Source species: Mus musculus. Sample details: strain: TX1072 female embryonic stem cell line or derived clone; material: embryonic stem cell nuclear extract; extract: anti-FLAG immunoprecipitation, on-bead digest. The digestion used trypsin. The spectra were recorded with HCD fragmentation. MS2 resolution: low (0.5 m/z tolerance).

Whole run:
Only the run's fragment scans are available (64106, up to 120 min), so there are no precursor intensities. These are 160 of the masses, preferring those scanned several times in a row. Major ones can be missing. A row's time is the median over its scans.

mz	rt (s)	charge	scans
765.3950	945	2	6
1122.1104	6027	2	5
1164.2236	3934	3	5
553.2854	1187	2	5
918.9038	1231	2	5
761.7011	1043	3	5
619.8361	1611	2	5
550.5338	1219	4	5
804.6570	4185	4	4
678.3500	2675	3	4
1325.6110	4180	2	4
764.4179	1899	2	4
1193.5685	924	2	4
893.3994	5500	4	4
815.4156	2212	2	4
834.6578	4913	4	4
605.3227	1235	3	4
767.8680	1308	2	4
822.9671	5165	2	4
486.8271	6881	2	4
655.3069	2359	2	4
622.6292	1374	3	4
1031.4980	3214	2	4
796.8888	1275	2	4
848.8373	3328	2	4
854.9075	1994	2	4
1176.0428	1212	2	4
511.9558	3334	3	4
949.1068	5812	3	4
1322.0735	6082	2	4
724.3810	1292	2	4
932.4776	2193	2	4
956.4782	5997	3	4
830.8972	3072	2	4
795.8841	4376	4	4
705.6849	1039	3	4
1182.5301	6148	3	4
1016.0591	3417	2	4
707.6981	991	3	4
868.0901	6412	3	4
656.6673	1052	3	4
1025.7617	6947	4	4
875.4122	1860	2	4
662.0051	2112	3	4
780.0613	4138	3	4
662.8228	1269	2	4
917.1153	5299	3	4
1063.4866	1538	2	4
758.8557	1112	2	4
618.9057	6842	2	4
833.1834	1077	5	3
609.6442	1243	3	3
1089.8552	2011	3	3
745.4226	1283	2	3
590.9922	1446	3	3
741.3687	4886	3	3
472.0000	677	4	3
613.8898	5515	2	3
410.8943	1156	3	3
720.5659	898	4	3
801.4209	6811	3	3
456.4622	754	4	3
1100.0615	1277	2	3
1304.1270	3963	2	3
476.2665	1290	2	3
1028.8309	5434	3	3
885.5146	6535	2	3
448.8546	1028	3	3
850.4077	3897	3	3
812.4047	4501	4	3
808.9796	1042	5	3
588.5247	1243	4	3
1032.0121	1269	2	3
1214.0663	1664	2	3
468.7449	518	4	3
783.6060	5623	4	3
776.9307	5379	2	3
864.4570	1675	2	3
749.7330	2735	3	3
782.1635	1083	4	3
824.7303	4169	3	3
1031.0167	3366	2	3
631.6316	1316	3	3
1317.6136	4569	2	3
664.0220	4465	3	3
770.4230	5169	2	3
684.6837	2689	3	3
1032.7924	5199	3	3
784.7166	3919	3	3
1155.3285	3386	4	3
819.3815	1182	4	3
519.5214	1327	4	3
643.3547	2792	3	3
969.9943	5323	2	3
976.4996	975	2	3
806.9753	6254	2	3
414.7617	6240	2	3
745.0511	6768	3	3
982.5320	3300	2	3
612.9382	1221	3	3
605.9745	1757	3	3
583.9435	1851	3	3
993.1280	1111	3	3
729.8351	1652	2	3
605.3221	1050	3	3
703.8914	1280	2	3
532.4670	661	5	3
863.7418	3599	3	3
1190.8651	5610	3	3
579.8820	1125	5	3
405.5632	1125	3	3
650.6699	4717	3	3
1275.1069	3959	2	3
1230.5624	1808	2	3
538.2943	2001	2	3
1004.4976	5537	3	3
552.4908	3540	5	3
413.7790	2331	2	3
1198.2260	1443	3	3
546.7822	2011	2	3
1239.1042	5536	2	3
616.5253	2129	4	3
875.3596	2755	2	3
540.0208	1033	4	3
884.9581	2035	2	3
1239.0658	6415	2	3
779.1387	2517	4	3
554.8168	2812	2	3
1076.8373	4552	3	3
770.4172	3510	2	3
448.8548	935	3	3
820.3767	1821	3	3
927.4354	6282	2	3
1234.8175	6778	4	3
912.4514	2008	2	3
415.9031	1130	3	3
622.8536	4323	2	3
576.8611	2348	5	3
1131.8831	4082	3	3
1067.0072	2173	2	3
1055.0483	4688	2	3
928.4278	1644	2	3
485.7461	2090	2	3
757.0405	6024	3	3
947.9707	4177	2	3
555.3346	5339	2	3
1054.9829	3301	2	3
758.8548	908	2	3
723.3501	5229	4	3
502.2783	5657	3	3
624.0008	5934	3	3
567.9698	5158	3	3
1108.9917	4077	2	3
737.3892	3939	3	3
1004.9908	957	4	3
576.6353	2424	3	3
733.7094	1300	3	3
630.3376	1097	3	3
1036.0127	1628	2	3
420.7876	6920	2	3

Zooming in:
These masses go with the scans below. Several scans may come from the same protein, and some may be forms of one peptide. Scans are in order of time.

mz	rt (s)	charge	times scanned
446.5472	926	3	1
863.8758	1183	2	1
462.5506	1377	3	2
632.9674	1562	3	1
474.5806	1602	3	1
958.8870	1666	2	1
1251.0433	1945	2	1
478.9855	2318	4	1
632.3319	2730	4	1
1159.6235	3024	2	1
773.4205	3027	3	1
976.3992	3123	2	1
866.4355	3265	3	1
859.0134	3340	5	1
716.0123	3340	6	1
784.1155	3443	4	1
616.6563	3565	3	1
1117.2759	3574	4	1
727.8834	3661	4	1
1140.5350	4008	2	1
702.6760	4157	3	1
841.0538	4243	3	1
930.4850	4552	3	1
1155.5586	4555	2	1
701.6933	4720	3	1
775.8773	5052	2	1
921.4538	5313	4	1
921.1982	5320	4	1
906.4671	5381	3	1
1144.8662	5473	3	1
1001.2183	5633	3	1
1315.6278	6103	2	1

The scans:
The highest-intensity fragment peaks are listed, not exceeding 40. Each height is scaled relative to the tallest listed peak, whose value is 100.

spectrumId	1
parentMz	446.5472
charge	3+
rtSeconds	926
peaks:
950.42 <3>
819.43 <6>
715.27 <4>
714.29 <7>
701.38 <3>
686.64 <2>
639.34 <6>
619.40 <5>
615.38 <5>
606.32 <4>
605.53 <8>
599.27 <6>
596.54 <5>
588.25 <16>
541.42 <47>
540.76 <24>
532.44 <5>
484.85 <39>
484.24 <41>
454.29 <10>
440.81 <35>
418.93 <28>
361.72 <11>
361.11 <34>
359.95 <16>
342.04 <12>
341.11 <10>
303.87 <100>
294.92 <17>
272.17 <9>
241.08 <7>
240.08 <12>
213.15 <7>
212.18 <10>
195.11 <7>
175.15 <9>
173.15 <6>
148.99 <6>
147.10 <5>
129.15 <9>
Shortlist: {"QEIMDDQRFR": 0.99}
Ions assigned: y1 175.15, b2-18 or y3^2+ 240.08, y4^2+ 303.87, y5^2+ or y8^3+ 361.11, y6^2+ 418.93, precursor-18^3+ 440.81, y7^2+ 484.24, y8^2+ 540.76, y4-18 588.25, b5-18 599.27, y9^2+ 605.53, b6-18 714.29, y6-17 819.43, y7-17 950.42

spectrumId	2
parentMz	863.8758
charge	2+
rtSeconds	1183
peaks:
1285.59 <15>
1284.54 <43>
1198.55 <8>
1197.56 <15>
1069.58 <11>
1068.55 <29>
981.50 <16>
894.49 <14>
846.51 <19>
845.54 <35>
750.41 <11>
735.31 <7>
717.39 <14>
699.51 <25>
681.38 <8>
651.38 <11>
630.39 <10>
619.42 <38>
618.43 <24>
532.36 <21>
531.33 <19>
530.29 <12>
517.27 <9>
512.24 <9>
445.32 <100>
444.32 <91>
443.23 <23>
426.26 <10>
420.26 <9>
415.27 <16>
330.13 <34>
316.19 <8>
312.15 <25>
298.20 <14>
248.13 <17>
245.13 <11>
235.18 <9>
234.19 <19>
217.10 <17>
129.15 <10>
Shortlist: {"[Acetyl]-ATDISESSGADCKGDTK": 0.99}
Ions assigned: y1-18 129.15, y2 248.13, b3-18 312.15, b3 330.13, a4 415.27, y4 420.26, b4-17 426.26, b4 443.23, b5-18 512.24, b5 530.29, y5-17 531.33, y6 651.38, y14^2+ 699.51, y9 894.49, y10 981.50, y11 1068.55, y11 13C 1069.58, y12 1197.56, y12 13C 1198.55, y13 1284.54, y13 13C 1285.59

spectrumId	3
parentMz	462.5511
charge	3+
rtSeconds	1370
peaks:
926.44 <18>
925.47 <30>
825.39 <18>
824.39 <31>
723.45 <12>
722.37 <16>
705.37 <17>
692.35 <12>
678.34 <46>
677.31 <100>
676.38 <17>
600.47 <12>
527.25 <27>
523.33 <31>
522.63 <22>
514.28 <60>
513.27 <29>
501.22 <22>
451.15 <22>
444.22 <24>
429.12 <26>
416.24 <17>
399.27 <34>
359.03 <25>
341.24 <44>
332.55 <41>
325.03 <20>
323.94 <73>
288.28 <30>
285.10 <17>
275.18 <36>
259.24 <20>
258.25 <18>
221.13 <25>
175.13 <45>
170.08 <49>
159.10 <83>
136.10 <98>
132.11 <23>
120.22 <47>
Shortlist: none found

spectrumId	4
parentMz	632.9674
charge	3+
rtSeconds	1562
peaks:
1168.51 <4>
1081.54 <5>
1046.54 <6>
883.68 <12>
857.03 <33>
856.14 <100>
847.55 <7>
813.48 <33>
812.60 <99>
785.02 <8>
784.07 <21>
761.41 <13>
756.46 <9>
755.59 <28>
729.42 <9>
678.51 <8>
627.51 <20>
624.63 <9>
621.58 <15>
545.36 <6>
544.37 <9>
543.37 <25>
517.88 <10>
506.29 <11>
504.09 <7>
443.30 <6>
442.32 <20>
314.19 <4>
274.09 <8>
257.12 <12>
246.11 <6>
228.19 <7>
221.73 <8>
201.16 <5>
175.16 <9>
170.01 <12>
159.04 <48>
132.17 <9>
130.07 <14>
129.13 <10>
Shortlist: {"WSGGPGPREEDADTPGLR": 0.99}
Ions assigned: imm(W) 159.04, y1 175.16, y4^2+ 221.73, a2 246.11, b2 274.09, b3-17 314.19, y4 442.32, y4 13C 443.30, y14^3+ 504.09, y5 543.37, y5 13C 544.37, y12^2+ 678.51, y7 729.42, y14^2+ 755.59, y15^2+ 784.07, y16^2+ 812.60, y17^2+ 856.14, b11 1168.51

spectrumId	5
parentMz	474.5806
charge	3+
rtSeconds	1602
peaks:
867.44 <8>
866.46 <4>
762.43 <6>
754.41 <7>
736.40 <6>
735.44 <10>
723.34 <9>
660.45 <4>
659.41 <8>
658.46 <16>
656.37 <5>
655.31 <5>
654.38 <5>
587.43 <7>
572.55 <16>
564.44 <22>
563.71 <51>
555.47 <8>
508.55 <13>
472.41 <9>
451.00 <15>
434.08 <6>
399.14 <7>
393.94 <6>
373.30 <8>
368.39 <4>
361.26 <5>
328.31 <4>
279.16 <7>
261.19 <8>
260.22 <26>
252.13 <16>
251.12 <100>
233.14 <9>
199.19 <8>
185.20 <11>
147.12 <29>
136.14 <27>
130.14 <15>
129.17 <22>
Shortlist: {"DYQDNKADVILK": 0.99}
Ions assigned: y1-18 129.17, imm(Y) 136.14, y1 147.12, a2 251.12, y2 260.22, b2 279.16, y3 373.30, y7^2+ 393.94, y8^2+ 451.00, y4 472.41, y9^2+ 508.55, y10-18^2+ or y10-17^2+ 563.71, y10^2+ 572.55, y5 587.43, y6 658.46, y6 13C 659.41

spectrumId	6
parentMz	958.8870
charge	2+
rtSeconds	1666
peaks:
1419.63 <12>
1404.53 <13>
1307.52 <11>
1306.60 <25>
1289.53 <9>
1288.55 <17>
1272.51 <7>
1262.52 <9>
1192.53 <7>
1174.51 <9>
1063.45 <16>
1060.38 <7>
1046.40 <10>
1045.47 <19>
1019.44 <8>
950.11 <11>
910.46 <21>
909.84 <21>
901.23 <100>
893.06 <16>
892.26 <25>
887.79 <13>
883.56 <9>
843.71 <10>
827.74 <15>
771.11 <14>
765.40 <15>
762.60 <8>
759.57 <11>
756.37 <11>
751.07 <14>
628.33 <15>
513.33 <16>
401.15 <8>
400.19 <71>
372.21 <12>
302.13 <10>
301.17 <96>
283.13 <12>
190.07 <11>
Shortlist: no confident match

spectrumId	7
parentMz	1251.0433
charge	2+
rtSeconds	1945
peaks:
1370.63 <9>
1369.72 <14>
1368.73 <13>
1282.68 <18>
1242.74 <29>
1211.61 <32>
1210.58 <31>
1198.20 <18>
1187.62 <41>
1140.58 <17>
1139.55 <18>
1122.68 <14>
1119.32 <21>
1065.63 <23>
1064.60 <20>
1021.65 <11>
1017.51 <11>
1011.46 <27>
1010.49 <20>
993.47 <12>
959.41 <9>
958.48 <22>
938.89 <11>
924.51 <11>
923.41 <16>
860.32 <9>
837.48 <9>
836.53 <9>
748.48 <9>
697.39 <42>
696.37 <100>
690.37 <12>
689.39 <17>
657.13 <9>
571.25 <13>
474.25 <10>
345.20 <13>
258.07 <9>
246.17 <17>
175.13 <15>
Shortlist: {"AADSQNSGEGNTSAAESSFSQEVAR via the M+1 peak": 0.80, "AADSQNSGEGNTSAAESSFSQ[Deamidated]EVAR": 0.05}
The 1 Da shift has two readings: isotope or deamidation.
Ions assigned (first sequence): y1 175.13, y2 246.17, b3 258.07, y3 or b4 345.20, y4 474.25, b7-17 657.13, y6 689.39, y7 836.53, b9 860.32, y8 923.41, y8 13C 924.51, y9-17 993.47, y9 1010.49, y10 1139.55, y11 1210.58, y13 1368.73

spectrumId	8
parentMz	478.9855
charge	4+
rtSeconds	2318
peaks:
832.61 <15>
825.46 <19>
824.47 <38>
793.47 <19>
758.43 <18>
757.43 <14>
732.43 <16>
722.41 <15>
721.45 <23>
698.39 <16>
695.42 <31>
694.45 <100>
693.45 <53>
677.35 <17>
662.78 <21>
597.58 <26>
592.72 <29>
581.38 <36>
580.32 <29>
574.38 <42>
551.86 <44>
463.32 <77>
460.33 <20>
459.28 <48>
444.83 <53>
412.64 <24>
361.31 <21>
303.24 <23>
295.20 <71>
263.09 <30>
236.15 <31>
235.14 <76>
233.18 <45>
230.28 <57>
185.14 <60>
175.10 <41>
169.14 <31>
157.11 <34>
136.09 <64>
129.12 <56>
Shortlist: {"MLGNGRLEAM[Oxidation]CFDGVKR": 0.45, "M[Oxidation]LGNGRLEAMCFDGVKR": 0.45}
The fragments leave the site open.
Ions assigned (first sequence): y1-18 157.11, y1 175.10, y4^2+ 230.28, y2 303.24, y6^2+ 361.31, y7^2+ 412.64, y4 459.28, y4 13C 460.33, y5 574.38, b16^3+ 580.32, y6 721.45, y7 824.47, y7 13C 825.46

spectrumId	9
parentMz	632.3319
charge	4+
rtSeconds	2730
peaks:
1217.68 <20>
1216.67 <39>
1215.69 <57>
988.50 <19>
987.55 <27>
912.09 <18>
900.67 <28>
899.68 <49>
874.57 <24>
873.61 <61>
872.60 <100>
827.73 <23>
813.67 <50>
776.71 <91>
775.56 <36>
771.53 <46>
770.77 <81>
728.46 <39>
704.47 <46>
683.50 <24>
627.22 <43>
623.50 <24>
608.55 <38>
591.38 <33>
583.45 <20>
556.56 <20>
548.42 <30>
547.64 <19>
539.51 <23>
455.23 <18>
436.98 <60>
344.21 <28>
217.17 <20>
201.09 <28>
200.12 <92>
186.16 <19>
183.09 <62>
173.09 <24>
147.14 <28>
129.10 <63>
Shortlist: {"AQQDTGKPTQKQPMDPALSMLIK": 0.90}
Ions assigned: y1-18 129.10, y1 147.14, b2-17 183.09, b2 200.12, y8^2+ 436.98, b9-18^2+ 455.23, b11-18^2+ 583.45, y5 591.38, y11^2+ 608.55, y6 704.47, y7 775.56, y21^3+ 776.71, b15^2+ 827.73, y8 872.60, y8 13C 873.61, y16^2+ 899.68, b17^2+ 912.09, y9 987.55, y9 13C 988.50, y11 1215.69, y11 13C 1216.67

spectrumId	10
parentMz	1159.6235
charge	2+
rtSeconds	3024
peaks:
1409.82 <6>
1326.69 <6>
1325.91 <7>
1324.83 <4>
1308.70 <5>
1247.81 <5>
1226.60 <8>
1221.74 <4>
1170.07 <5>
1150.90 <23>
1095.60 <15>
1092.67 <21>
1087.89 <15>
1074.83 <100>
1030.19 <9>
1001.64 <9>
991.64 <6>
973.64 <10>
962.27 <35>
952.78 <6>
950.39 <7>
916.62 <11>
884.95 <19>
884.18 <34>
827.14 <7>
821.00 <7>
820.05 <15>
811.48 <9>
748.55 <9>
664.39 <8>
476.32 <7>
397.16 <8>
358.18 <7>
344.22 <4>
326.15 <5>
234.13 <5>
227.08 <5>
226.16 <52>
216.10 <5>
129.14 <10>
Shortlist: {"GIPKPESEATSEPALFGPHILK": 0.90}
Ions assigned: y1-18 129.14, b5-17 476.32, y6 664.39, y7 811.48, y18^2+ 962.27, b19^2+ 973.64, b20^2+ 1030.19, y20^2+ 1074.83, y10 1092.67, precursor-18^2+ 1150.90, y11 1221.74, b12 1226.60, y12 1308.70, y13 1409.82

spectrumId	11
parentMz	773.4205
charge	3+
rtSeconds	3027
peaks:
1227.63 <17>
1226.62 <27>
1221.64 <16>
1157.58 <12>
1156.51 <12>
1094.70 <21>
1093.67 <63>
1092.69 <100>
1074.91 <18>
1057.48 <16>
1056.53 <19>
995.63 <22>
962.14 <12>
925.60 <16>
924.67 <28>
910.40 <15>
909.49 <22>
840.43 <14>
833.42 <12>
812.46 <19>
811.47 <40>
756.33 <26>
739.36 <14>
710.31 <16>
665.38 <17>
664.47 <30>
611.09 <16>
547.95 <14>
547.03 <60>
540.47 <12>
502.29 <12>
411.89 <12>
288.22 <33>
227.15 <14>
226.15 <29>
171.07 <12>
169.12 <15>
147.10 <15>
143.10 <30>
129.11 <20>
The same neutral mass as scan 10, at another charge and at about the same time. Recurring here: scan 10's b12, y6, y7, y10, y11, y18^2+ and y20^2+.
Shortlist: {"GIPKPESEATSEPALFGPHILK": 0.90}
Ions assigned: y1-18 129.11, a2 143.10, y1 147.10, b2 171.07, b11-18^2+ 540.47, y10^2+ 547.03, y6 664.47, y6 13C 665.38, y7 811.47, y7 13C 812.46, y16-17^2+ or y16-18^2+ 840.43, b9 909.49, b9 13C 910.40, y8 924.67, y8 13C 925.60, y18^2+ 962.14, y9 995.63, y20^2+ 1074.91, y10 1092.69, y10 13C 1093.67, y11 1221.64, b12 1226.62, b12 13C 1227.63

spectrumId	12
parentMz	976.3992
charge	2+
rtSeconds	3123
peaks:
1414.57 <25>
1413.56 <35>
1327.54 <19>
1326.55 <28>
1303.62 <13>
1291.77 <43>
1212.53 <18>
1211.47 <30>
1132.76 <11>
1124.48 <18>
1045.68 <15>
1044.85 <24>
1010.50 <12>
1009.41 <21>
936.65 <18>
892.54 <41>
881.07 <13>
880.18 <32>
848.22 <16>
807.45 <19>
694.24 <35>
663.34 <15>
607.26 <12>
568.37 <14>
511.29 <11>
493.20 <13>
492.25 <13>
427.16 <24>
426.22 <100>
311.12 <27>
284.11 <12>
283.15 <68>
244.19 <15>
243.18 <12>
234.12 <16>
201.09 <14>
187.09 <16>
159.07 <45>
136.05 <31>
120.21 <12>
Shortlist: {"FYDLSDSDSDLSDEESK": 0.99}
Ions assigned: imm(Y) 136.05, y2 234.12, a2 283.15, b2 311.12, b3 426.22, b3 13C 427.16, y4 492.25, a4 511.29, y5 607.26, y6 694.24, y7 807.45, y9 1009.41, y9 13C 1010.50, y10 1124.48, y11 1211.47, y11 13C 1212.53, y12 1326.55, y13 1413.56, y13 13C 1414.57

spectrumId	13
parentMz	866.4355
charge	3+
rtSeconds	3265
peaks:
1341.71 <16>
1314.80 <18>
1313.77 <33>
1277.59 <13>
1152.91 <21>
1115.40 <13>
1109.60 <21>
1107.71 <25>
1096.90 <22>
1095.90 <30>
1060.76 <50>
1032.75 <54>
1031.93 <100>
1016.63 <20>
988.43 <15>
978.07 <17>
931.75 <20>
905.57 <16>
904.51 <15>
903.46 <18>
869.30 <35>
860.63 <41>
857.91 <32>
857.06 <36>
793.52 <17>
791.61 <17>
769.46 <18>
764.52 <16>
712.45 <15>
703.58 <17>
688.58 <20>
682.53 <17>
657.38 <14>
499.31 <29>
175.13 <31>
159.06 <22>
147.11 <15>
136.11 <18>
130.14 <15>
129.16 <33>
Shortlist: unassigned

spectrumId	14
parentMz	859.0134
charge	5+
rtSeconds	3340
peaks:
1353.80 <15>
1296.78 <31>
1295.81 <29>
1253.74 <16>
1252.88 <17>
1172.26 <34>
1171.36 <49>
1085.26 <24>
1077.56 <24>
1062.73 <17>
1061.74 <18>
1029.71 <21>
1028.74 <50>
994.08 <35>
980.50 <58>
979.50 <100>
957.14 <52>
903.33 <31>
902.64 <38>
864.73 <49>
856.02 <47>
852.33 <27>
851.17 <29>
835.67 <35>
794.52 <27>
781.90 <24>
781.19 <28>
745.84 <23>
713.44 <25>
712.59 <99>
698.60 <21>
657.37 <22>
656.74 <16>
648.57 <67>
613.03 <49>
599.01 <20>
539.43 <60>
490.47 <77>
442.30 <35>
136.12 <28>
Shortlist: {"NGLHRPVSTDFAQYNSYGDISGGVRDYQTLPDGHMPAVR": 0.90}
Ions assigned: imm(Y) 136.12, y4 442.30, y9^2+ 490.47, b10^2+ 539.43, b11^2+ 613.03, b12^2+ 648.57, b6-18 657.37, b13^2+ 712.59, y22^3+ 781.19, y23^3+ 835.67, b15^2+ 851.17, y24^3+ 864.73, y25^3+ 902.64, y26^3+ 957.14, y9 979.50, y9 13C 980.50, y19^2+ 1028.74, b10 1077.56, y20^2+ 1085.26, y22^2+ 1171.36, y23^2+ 1252.88, b12 1295.81

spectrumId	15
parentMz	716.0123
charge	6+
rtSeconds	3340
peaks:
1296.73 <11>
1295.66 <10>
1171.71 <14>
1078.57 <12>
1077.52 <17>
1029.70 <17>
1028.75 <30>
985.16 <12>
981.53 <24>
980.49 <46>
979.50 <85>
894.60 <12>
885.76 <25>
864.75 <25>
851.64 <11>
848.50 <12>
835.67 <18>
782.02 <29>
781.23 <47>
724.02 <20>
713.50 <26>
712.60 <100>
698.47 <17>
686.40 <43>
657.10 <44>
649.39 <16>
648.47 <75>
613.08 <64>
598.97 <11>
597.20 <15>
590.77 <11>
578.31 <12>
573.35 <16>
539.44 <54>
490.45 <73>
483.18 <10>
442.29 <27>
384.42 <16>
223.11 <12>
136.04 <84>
Same neutral mass as scan 14, in a different charge state and at about the same time. Recurring here: that scan's b13^2+, y4, y9, y9^2+, y19^2+, y22^3+, y23^3+ and y24^3+.
Shortlist: {"NGLHRPVSTDFAQYNSYGDISGGVRDYQTLPDGHMPAVR": 0.90}
Ions assigned: imm(Y) 136.04, y7^2+ 384.42, y4 442.29, y9^2+ 490.45, b10^2+ 539.44, y5 573.35, b5 578.31, b11^2+ 613.08, b12^2+ 648.47, y19^3+ 686.40, b13^2+ 712.60, y20^3+ 724.02, y22^3+ 781.23, y23^3+ 835.67, y24^3+ 864.75, b16^2+ 894.60, y9 979.50, y9 13C 980.49, y19^2+ 1028.75, b10 1077.52, b10 13C 1078.57, b12 1295.66

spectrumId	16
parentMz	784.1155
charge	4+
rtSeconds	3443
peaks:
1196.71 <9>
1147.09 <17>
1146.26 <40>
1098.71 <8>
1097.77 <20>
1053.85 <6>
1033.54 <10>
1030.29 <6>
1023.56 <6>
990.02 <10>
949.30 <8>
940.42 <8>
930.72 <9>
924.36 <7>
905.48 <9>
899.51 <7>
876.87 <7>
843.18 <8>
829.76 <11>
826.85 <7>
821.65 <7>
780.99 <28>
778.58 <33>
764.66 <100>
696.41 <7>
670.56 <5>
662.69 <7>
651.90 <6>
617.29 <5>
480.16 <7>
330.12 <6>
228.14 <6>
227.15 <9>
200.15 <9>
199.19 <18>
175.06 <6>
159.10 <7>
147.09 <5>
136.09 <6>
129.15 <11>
Shortlist: {"LIEEAWTPPAEGEHSLEGEVHCSAEDAVK": 0.90}
Ions assigned: y1-18 129.15, y1 147.09, a2 199.19, b2 227.15, y9^2+ 480.16, y22^3+ 764.66, y15-18^2+ 778.58, b14^2+ 780.99, b7 843.18, b8 940.42, y18^2+ 949.30, y21^2+ 1097.77, y22^2+ 1146.26, y23^2+ 1196.71

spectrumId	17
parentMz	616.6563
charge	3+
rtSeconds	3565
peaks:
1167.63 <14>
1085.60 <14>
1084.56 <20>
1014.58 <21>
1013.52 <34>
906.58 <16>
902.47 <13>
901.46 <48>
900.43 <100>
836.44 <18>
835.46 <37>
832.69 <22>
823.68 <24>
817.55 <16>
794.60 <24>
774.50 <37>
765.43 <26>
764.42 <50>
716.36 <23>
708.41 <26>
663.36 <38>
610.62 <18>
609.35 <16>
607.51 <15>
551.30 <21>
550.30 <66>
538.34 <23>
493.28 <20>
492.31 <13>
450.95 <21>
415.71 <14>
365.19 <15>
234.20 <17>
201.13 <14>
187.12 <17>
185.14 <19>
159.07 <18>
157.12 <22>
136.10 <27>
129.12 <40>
Shortlist: {"AISRLDEDLATLGQMSK": 0.99}
Ions assigned: y1-18 129.12, a2 157.12, b2 185.14, y2 234.20, y3 365.19, b8^2+ 450.95, y4 493.28, y5 550.30, y5 13C 551.30, precursor-18^3+ 610.62, y6 663.36, y7 764.42, y7 13C 765.43, y15^2+ 832.69, y8 835.46, y8 13C 836.44, b8 900.43, b8 13C 901.46, b9 1013.52, b9 13C 1014.58, b10 1084.56, b10 13C 1085.60, b11-18 1167.63

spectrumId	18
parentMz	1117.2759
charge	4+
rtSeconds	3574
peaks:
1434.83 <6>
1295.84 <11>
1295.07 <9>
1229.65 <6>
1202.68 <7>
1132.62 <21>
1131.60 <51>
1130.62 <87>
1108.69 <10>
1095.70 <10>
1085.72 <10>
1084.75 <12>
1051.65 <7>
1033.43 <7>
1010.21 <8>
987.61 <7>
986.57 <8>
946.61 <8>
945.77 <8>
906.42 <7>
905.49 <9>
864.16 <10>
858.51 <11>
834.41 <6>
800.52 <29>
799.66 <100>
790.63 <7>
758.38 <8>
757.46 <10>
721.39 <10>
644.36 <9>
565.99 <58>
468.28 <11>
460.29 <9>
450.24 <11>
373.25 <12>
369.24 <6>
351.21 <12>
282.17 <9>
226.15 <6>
Shortlist: no confident match

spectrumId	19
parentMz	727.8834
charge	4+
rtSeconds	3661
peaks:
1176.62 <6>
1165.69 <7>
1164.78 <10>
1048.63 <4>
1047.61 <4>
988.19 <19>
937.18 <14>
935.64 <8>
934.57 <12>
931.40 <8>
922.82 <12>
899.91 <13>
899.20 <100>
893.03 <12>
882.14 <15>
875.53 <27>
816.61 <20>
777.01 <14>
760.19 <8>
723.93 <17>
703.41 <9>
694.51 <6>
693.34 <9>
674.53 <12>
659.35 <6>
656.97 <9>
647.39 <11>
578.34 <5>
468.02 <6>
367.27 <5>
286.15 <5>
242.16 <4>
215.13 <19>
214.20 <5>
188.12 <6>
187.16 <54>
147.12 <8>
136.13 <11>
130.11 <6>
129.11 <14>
Shortlist: {"TLATGHPKKPDMPNMLEILKDMNSVK": 0.90}
Ions assigned: y1-18 129.11, y1 147.12, a2 187.16, b2 215.13, b3 286.15, y5 578.34, y6 693.34, y20^3+ 777.01, y14^2+ 816.61, y23^3+ 875.53, y15^2+ 882.14, y24^3+ 899.20, b17-18^2+ or b17-17^2+ 922.82, b17^2+ 931.40, b9 or y8 934.57, y17^2+ or b18^2+ 988.19, y9 1047.61, y20^2+ 1164.78, y10 1176.62

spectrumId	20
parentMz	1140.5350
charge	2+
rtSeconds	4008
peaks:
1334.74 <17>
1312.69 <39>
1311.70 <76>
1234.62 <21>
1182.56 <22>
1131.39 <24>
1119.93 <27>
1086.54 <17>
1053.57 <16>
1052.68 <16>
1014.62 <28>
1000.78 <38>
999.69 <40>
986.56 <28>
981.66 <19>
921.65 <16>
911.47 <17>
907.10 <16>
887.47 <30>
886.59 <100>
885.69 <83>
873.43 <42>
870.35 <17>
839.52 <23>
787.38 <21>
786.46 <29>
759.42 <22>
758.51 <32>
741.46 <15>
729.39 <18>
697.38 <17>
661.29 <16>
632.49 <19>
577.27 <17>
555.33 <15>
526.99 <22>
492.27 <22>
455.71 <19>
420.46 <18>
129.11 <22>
Shortlist: {"MTSQEAACFPDIISGPQQTQK": 0.90}
Ions assigned: y1-18 129.11, b5 577.27, y5 632.49, y6 729.39, y7 786.46, y8 873.43, y9 986.56, precursor-18^2+ 1131.39, y12 1311.70, y12 13C 1312.69

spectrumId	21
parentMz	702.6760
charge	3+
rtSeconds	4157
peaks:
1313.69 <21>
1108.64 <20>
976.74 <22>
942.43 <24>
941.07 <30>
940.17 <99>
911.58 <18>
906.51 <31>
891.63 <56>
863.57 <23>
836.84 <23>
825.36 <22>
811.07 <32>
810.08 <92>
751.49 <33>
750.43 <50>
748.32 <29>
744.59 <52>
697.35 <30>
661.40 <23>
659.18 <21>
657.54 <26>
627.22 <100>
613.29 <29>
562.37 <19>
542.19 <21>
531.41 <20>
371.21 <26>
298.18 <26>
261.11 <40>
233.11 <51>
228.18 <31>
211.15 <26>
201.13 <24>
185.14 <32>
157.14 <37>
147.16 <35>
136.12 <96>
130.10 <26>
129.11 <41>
Shortlist: {"INPYMSSPCHIEMILTEK": 0.90}
Ions assigned: y1-18 129.11, imm(Y) 136.12, y1 147.16, b2-17 211.15, b2 228.18, b11-18^2+ 613.29, y16^3+ 627.22, y11^2+ 657.54, y17-18^3+ 659.18, y13^2+ 744.59, y14^2+ 810.08, y7 863.57, y15^2+ 891.63, y16^2+ 940.17, y8 976.74, y11 1313.69

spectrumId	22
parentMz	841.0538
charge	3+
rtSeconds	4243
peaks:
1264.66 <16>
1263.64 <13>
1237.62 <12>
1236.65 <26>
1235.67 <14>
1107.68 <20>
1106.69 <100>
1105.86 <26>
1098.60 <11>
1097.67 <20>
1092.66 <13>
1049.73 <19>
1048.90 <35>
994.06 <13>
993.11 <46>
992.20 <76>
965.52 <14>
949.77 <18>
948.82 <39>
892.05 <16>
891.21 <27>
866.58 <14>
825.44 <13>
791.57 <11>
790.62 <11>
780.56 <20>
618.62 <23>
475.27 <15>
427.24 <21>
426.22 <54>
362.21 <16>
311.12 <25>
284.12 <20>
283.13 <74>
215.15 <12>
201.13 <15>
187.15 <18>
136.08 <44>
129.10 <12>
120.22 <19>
Against scan 12, this peptide measures about 569.36 Da heavier. The peaks in common include scan 12's b2 and b3. Shifted by that mass: scan 12's y6 to 1263.64 (y11 here).
Shortlist: {"FYDLSDSDSDLSDEESKILSQK": 0.90}
Ions assigned: imm(F) 120.22, y1-18 129.10, imm(Y) 136.08, a2 283.13, b2 311.12, y3 362.21, b3 426.22, b3 13C 427.24, y4 475.27, y16^2+ 891.21, y17^2+ 948.82, y18^2+ 992.20, y19^2+ 1048.90, y20^2+ 1105.86, y11 1263.64

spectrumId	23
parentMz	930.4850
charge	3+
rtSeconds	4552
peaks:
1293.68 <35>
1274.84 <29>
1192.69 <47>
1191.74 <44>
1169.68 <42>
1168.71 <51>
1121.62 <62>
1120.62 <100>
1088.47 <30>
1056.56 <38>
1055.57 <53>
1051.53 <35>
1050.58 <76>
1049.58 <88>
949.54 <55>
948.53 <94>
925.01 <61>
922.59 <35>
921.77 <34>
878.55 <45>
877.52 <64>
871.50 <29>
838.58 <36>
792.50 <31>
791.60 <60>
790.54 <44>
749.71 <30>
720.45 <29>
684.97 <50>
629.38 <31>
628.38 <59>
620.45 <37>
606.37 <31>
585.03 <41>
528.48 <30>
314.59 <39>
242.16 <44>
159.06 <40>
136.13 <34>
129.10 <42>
Shortlist: {"LQQEKEWLLAEETAATASAIEAMKK": 0.99}
Ions assigned: y1-18 129.10, imm(W) 159.06, b2 242.16, b8^2+ 528.48, b9^2+ 585.03, y5 606.37, b10^2+ 620.45, b11^2+ 684.97, b12^2+ 749.71, y7 790.54, y8 877.52, y8 13C 878.55, b16^2+ 921.77, y9 948.53, y9 13C 949.54, y10 1049.58, b8 1055.57, b8 13C 1056.56, y11 1120.62, y11 13C 1121.62, b9 1168.71, b9 13C 1169.68, y12 1191.74, b22^2+ 1192.69, y23^2+ 1274.84

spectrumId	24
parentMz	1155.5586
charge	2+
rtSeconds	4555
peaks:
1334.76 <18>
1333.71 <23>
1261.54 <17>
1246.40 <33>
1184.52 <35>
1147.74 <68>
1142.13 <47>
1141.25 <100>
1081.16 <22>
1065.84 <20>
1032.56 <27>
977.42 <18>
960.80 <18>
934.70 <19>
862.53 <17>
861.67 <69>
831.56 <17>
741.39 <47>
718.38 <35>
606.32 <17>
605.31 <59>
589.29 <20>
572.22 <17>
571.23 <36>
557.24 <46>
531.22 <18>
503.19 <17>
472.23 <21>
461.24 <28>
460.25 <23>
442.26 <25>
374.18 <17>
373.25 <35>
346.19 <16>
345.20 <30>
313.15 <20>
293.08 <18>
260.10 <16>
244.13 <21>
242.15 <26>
Shortlist: {"AATSEEPSGFSVDSNLLGSLNSK": 0.99}
Ions assigned: b3 244.13, b4-18 313.15, b5-18 442.26, b5 460.25, y4 461.24, y5-17 531.22, b6-18 571.23, b6-18 13C 572.22, b6 589.29, y6 605.31, y6 13C 606.32, y7 718.38, y8 831.56, y17^2+ 861.67, b10 977.42, y10 1032.56, y11 1147.74, y13 1333.71, y13 13C 1334.76

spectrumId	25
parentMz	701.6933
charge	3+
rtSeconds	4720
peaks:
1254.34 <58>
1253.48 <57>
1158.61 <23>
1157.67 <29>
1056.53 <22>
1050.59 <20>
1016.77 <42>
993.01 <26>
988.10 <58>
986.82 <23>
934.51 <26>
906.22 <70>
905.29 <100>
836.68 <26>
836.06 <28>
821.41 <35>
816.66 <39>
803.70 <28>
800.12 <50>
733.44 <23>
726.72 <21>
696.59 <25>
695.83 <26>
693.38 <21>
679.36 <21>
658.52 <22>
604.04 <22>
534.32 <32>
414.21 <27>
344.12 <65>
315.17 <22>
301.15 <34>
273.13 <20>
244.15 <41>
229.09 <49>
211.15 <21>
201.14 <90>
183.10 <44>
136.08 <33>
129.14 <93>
Shortlist: {"KPDMPNMLEILKDMNSVK": 0.90}
Ions assigned: y1-18 129.14, y3-18 315.17, y6 693.38, precursor-18^3+ 695.83, y14^2+ 816.66, y7 821.41, y8 934.51, y17^2+ 988.10, b9 1056.53

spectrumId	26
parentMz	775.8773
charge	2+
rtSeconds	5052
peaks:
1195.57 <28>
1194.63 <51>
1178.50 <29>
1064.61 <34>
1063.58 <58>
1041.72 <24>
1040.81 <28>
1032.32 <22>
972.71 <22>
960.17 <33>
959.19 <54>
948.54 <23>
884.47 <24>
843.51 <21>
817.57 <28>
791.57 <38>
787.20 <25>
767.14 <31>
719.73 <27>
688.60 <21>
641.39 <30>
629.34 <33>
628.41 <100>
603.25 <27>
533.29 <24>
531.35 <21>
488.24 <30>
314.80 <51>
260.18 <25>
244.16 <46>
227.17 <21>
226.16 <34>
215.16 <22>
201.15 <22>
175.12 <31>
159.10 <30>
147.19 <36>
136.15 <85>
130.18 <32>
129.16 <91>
Shortlist: {"[Acetyl]-ADKMDMSLEDIIK": 0.50, "[Acetyl]-ADKMDMSLEDILK": 0.50}
Leucine and isoleucine cannot be told apart here.
Ions assigned (first sequence): y1-18 129.16, y1 147.19, a2 201.15, y2 260.18, b4 488.24, b5 603.25, y12^2+ 719.73, precursor-18^2+ 767.14, y7 817.57, y8 948.54, y9 1063.58, y9 13C 1064.61, b10 1178.50, y10 1194.63, y10 13C 1195.57

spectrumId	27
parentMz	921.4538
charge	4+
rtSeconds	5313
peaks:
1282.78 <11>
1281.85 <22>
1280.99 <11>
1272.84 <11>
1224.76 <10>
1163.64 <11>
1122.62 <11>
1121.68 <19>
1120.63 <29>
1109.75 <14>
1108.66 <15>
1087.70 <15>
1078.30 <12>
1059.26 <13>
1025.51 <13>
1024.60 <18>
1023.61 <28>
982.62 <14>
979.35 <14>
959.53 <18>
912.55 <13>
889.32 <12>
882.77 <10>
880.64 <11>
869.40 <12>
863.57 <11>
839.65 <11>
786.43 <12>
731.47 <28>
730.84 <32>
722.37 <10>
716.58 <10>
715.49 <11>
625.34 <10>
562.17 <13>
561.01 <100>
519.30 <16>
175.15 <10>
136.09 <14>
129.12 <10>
Shortlist: {"EYDELAETQGKLEEKLQELEANPPSDVYLSSR via the M+2 peak": 0.90}
Ions assigned: imm(Y) 136.09, y1 175.15, b4-18 519.30, y10^2+ 561.01, y5 625.34, b15^2+ 882.77, y17^2+ 959.53, y9 or y18^2+ 1023.61, y10 1120.63, y10 13C 1121.68, b22^2+ 1280.99

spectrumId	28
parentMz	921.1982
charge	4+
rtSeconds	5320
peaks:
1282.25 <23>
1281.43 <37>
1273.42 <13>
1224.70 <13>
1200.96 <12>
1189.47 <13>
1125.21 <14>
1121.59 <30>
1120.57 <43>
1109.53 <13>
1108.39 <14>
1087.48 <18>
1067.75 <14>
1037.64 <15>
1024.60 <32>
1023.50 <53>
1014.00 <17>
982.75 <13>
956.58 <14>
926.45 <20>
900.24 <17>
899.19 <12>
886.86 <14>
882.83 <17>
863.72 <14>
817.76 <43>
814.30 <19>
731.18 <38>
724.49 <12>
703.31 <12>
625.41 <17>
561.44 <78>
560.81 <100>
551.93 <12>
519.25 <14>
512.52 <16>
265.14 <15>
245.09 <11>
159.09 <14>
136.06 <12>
Shortlist: {"EYDELAETQ[Deamidated]GKLEEKLQELEANPPSDVYLSSR": 0.40, "EYDELAETQGKLEEKLQ[Deamidated]ELEANPPSDVYLSSR": 0.25, "EYDELAETQGKLEEKLQELEAN[Deamidated]PPSDVYLSSR": 0.10, "EYDELAETQGKLEEKLQELEANPPSDVYLSSR via the M+1 peak": 0.05}
Ions assigned (first sequence): imm(Y) 136.06, y2-17 245.09, a2 265.14, y9^2+ 512.52, b4-18 519.25, y10^2+ 560.81, y5 625.41, b6-18 703.31, y6 724.49, b15^2+ 882.83, y8 926.45, y9 1023.50, y9 13C 1024.60, y10 1120.57, y10 13C 1121.59, b20^2+ 1189.47, b21^2+ 1224.70, y22^2+ 1273.42, b22^2+ 1281.43

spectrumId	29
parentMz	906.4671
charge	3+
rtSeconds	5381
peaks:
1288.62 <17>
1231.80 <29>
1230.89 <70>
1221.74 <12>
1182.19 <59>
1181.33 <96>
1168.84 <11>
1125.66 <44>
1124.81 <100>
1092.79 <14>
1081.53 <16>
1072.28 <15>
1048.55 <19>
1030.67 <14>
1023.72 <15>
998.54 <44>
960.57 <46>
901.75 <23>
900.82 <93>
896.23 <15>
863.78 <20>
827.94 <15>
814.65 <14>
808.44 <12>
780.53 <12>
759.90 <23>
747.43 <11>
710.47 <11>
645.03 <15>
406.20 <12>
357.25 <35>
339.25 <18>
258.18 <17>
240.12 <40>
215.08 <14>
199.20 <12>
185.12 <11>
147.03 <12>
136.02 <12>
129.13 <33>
Shortlist: {"EKVISDEDLELLLDRSDLIDQMK": 0.90}
Ions assigned: y1-18 129.13, y1 147.03, b2-18 240.12, b2 258.18, b3-18 339.25, b3 357.25, y3 406.20, y6 747.43, y13^2+ 780.53, y22^3+ 863.78, precursor-18^3+ 900.82, y17^2+ 1023.72, y18-18^2+ 1072.28, y18^2+ 1081.53, y19^2+ 1124.81, y20^2+ 1181.33, y21-18^2+ 1221.74, y21^2+ 1230.89

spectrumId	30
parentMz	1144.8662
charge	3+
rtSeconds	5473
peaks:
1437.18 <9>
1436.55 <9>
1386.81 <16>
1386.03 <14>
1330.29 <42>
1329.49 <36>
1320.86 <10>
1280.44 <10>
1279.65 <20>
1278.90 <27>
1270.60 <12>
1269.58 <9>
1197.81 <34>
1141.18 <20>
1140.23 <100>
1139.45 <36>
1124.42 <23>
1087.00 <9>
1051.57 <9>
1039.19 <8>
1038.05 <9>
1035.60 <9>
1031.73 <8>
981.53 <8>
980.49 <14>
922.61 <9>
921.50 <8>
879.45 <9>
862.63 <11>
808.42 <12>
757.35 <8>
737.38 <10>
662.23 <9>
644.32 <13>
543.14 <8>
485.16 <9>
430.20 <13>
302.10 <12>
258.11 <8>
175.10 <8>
Shortlist: {"DGEAGMTLTYDPTTAALHN[Deamidated]GFYPSPYSIATNR": 0.20, "DGEAGMTLTYDPTTAALHNGFYPSPYSIATN[Deamidated]R": 0.20, "DGEAGMTLTYDPTTAALHNGFYPSPYSIATNR via the M+1 peak": 0.10}
Ions assigned (first sequence): y1 175.10, b3 302.10, b5 430.20, b6-18 543.14, b7-18 or y6-17 644.32, b7 662.23, b8-18 757.35, y8 921.50, y21^2+ 1140.23, y22^2+ 1197.81, y24-18^2+ 1320.86, y24^2+ 1329.49, y25^2+ 1386.03, y26^2+ 1437.18

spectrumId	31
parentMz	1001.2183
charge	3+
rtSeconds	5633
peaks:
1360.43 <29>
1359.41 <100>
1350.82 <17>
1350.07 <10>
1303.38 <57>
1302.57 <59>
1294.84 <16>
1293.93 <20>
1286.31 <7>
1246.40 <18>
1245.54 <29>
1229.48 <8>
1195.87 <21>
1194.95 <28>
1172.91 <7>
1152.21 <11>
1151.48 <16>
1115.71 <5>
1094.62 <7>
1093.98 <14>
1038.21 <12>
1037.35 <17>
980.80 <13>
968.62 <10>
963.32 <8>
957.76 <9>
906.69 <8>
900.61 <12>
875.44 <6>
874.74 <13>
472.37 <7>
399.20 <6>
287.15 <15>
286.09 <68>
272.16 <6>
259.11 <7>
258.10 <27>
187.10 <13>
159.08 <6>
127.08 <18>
Shortlist: {"VWINTSDIILVGLRDYQDNKADVILK": 0.99}
Ions assigned: imm(W) 159.08, y3^2+ 187.10, a2 258.10, b2 286.09, b3 399.20, y4 472.37, y15^2+ 874.74, y8 900.61, y25^3+ 968.62, y17^2+ 980.80, y18^2+ 1037.35, y19^2+ 1093.98, y20^2+ 1151.48, b20^2+ 1172.91, y21^2+ 1194.95, y22^2+ 1245.54, y23^2+ 1302.57, y24-18^2+ or y24-17^2+ 1350.07

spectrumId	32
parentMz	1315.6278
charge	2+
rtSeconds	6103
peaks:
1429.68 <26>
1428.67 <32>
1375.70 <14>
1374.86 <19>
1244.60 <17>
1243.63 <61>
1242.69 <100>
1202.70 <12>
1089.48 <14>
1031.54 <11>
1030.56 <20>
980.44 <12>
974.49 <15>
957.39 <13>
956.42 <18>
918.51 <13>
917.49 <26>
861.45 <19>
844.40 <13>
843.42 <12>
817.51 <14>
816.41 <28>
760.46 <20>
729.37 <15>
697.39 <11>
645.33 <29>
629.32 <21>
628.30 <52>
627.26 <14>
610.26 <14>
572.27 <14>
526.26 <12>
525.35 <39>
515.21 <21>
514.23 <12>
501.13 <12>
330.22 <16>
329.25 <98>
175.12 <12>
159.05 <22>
Shortlist: {"SGSWNLDTLDIDAPDLTSTCPVPGR": 0.99}
Ions assigned: imm(W) 159.05, y1 175.12, y3 329.25, b5-18 514.23, b5-17 515.21, y5 525.35, y5 13C 526.26, y6-18 610.26, b6-18 627.26, y6 or b6-17 628.30, b6 645.33, y7 729.37, b7 760.46, y8 816.41, y8 13C 817.51, b8-18 843.42, b8-17 844.40, b8 861.45, y9 917.49, y9 13C 918.51, b9-18 956.42, b9 974.49, y10 1030.56, y10 13C 1031.54, b10 1089.48, b11 1202.70, y12 1242.69, y12 13C 1243.63, y14 1428.67, y14 13C 1429.68

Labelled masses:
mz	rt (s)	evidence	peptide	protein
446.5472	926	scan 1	QEIMDDQRFR	Esf1
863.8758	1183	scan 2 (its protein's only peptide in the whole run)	[Acetyl]-ATDISESSGADCKGDTK	Denr (rests on one peptide)
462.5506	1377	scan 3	unknown	-
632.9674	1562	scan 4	WSGGPGPREEDADTPGLR	Arhgef17
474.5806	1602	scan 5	DYQDNKADVILK	Eif1ax (or a close relative)
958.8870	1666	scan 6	unknown	-
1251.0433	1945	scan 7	AADSQNSGEGNTSAAESSFSQEVAR via the M+1 peak (uncertain)	Tpr
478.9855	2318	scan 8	MLGNGRLEAM[Oxidation]CFDGVKR (site uncertain)	Eif1ax
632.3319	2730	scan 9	AQQDTGKPTQKQPMDPALSMLIK	Esf1
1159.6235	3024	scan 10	GIPKPESEATSEPALFGPHILK	Mtfr1
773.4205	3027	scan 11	GIPKPESEATSEPALFGPHILK	Mtfr1
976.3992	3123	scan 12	FYDLSDSDSDLSDEESK	Esf1
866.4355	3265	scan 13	unknown	-
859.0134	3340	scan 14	NGLHRPVSTDFAQYNSYGDISGGVRDYQTLPDGHMPAVR	Ablim1
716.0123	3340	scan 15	NGLHRPVSTDFAQYNSYGDISGGVRDYQTLPDGHMPAVR	Ablim1
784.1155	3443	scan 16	LIEEAWTPPAEGEHSLEGEVHCSAEDAVK	Naa25
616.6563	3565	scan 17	AISRLDEDLATLGQMSK	Arhgef17
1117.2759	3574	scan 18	unknown	-
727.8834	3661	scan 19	TLATGHPKKPDMPNMLEILKDMNSVK	Mtfr1
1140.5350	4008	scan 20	MTSQEAACFPDIISGPQQTQK	Kdm1a
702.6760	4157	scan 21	INPYMSSPCHIEMILTEK	Rpl17
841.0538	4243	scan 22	FYDLSDSDSDLSDEESKILSQK	Esf1
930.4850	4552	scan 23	LQQEKEWLLAEETAATASAIEAMKK	Triobp
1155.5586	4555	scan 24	AATSEEPSGFSVDSNLLGSLNSK	Arhgef17
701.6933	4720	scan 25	KPDMPNMLEILKDMNSVK	Mtfr1
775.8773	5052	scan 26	[Acetyl]-ADKMDMSLEDIIK (I or L uncertain)	Alyreffm5
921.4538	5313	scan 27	EYDELAETQGKLEEKLQELEANPPSDVYLSSR via the M+2 peak	Kdm1a
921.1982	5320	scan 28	EYDELAETQ[Deamidated]GKLEEKLQELEANPPSDVYLSSR (only a guess)	Kdm1a, if the peptide is right
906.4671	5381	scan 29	EKVISDEDLELLLDRSDLIDQMK	Hells
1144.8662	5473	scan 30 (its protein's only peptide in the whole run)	DGEAGMTLTYDPTTAALHN[Deamidated]GFYPSPYSIATNR (only a guess)	Rbms1, if the peptide is right (rests on one peptide)
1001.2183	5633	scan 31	VWINTSDIILVGLRDYQDNKADVILK	Eif1ax
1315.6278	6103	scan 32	SGSWNLDTLDIDAPDLTSTCPVPGR	Trim21

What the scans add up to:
- Scans 1, 9, 12 and 22: 4 peptides of ESF1 homolog (Esf1, Q3V1V3). These scans cover residues 5-14, 71-92 and 805-827 of its 845 residues.
- Scans 4, 17 and 24: 3 peptides of Rho guanine nucleotide exchange factor 17 (Arhgef17, Q80U35). These scans cover residues 22-39, 737-759 and 1369-1385 of its 2057 residues.
- Scans 5, 8 and 31: 3 peptides of Eukaryotic translation initiation factor 1A, X-chromosomal (Eif1ax, Q8BMJ3). These scans cover residues 41-57 and 69-94 of its 144 residues. 1 of the peptides could also come from a close relative.
- Scans 10, 11, 19 and 25: 3 peptides of Mitochondrial fission regulator 1 (Mtfr1, Q99MB2). These scans cover residues 222-247 and 292-313 of its 328 residues.
- Scans 20 and 27: 2 peptides of Lysine-specific histone demethylase 1A (Kdm1a, Q6ZQ88). These scans cover residues 189-209 and 494-525 of its 853 residues. Scan 28 may belong here too.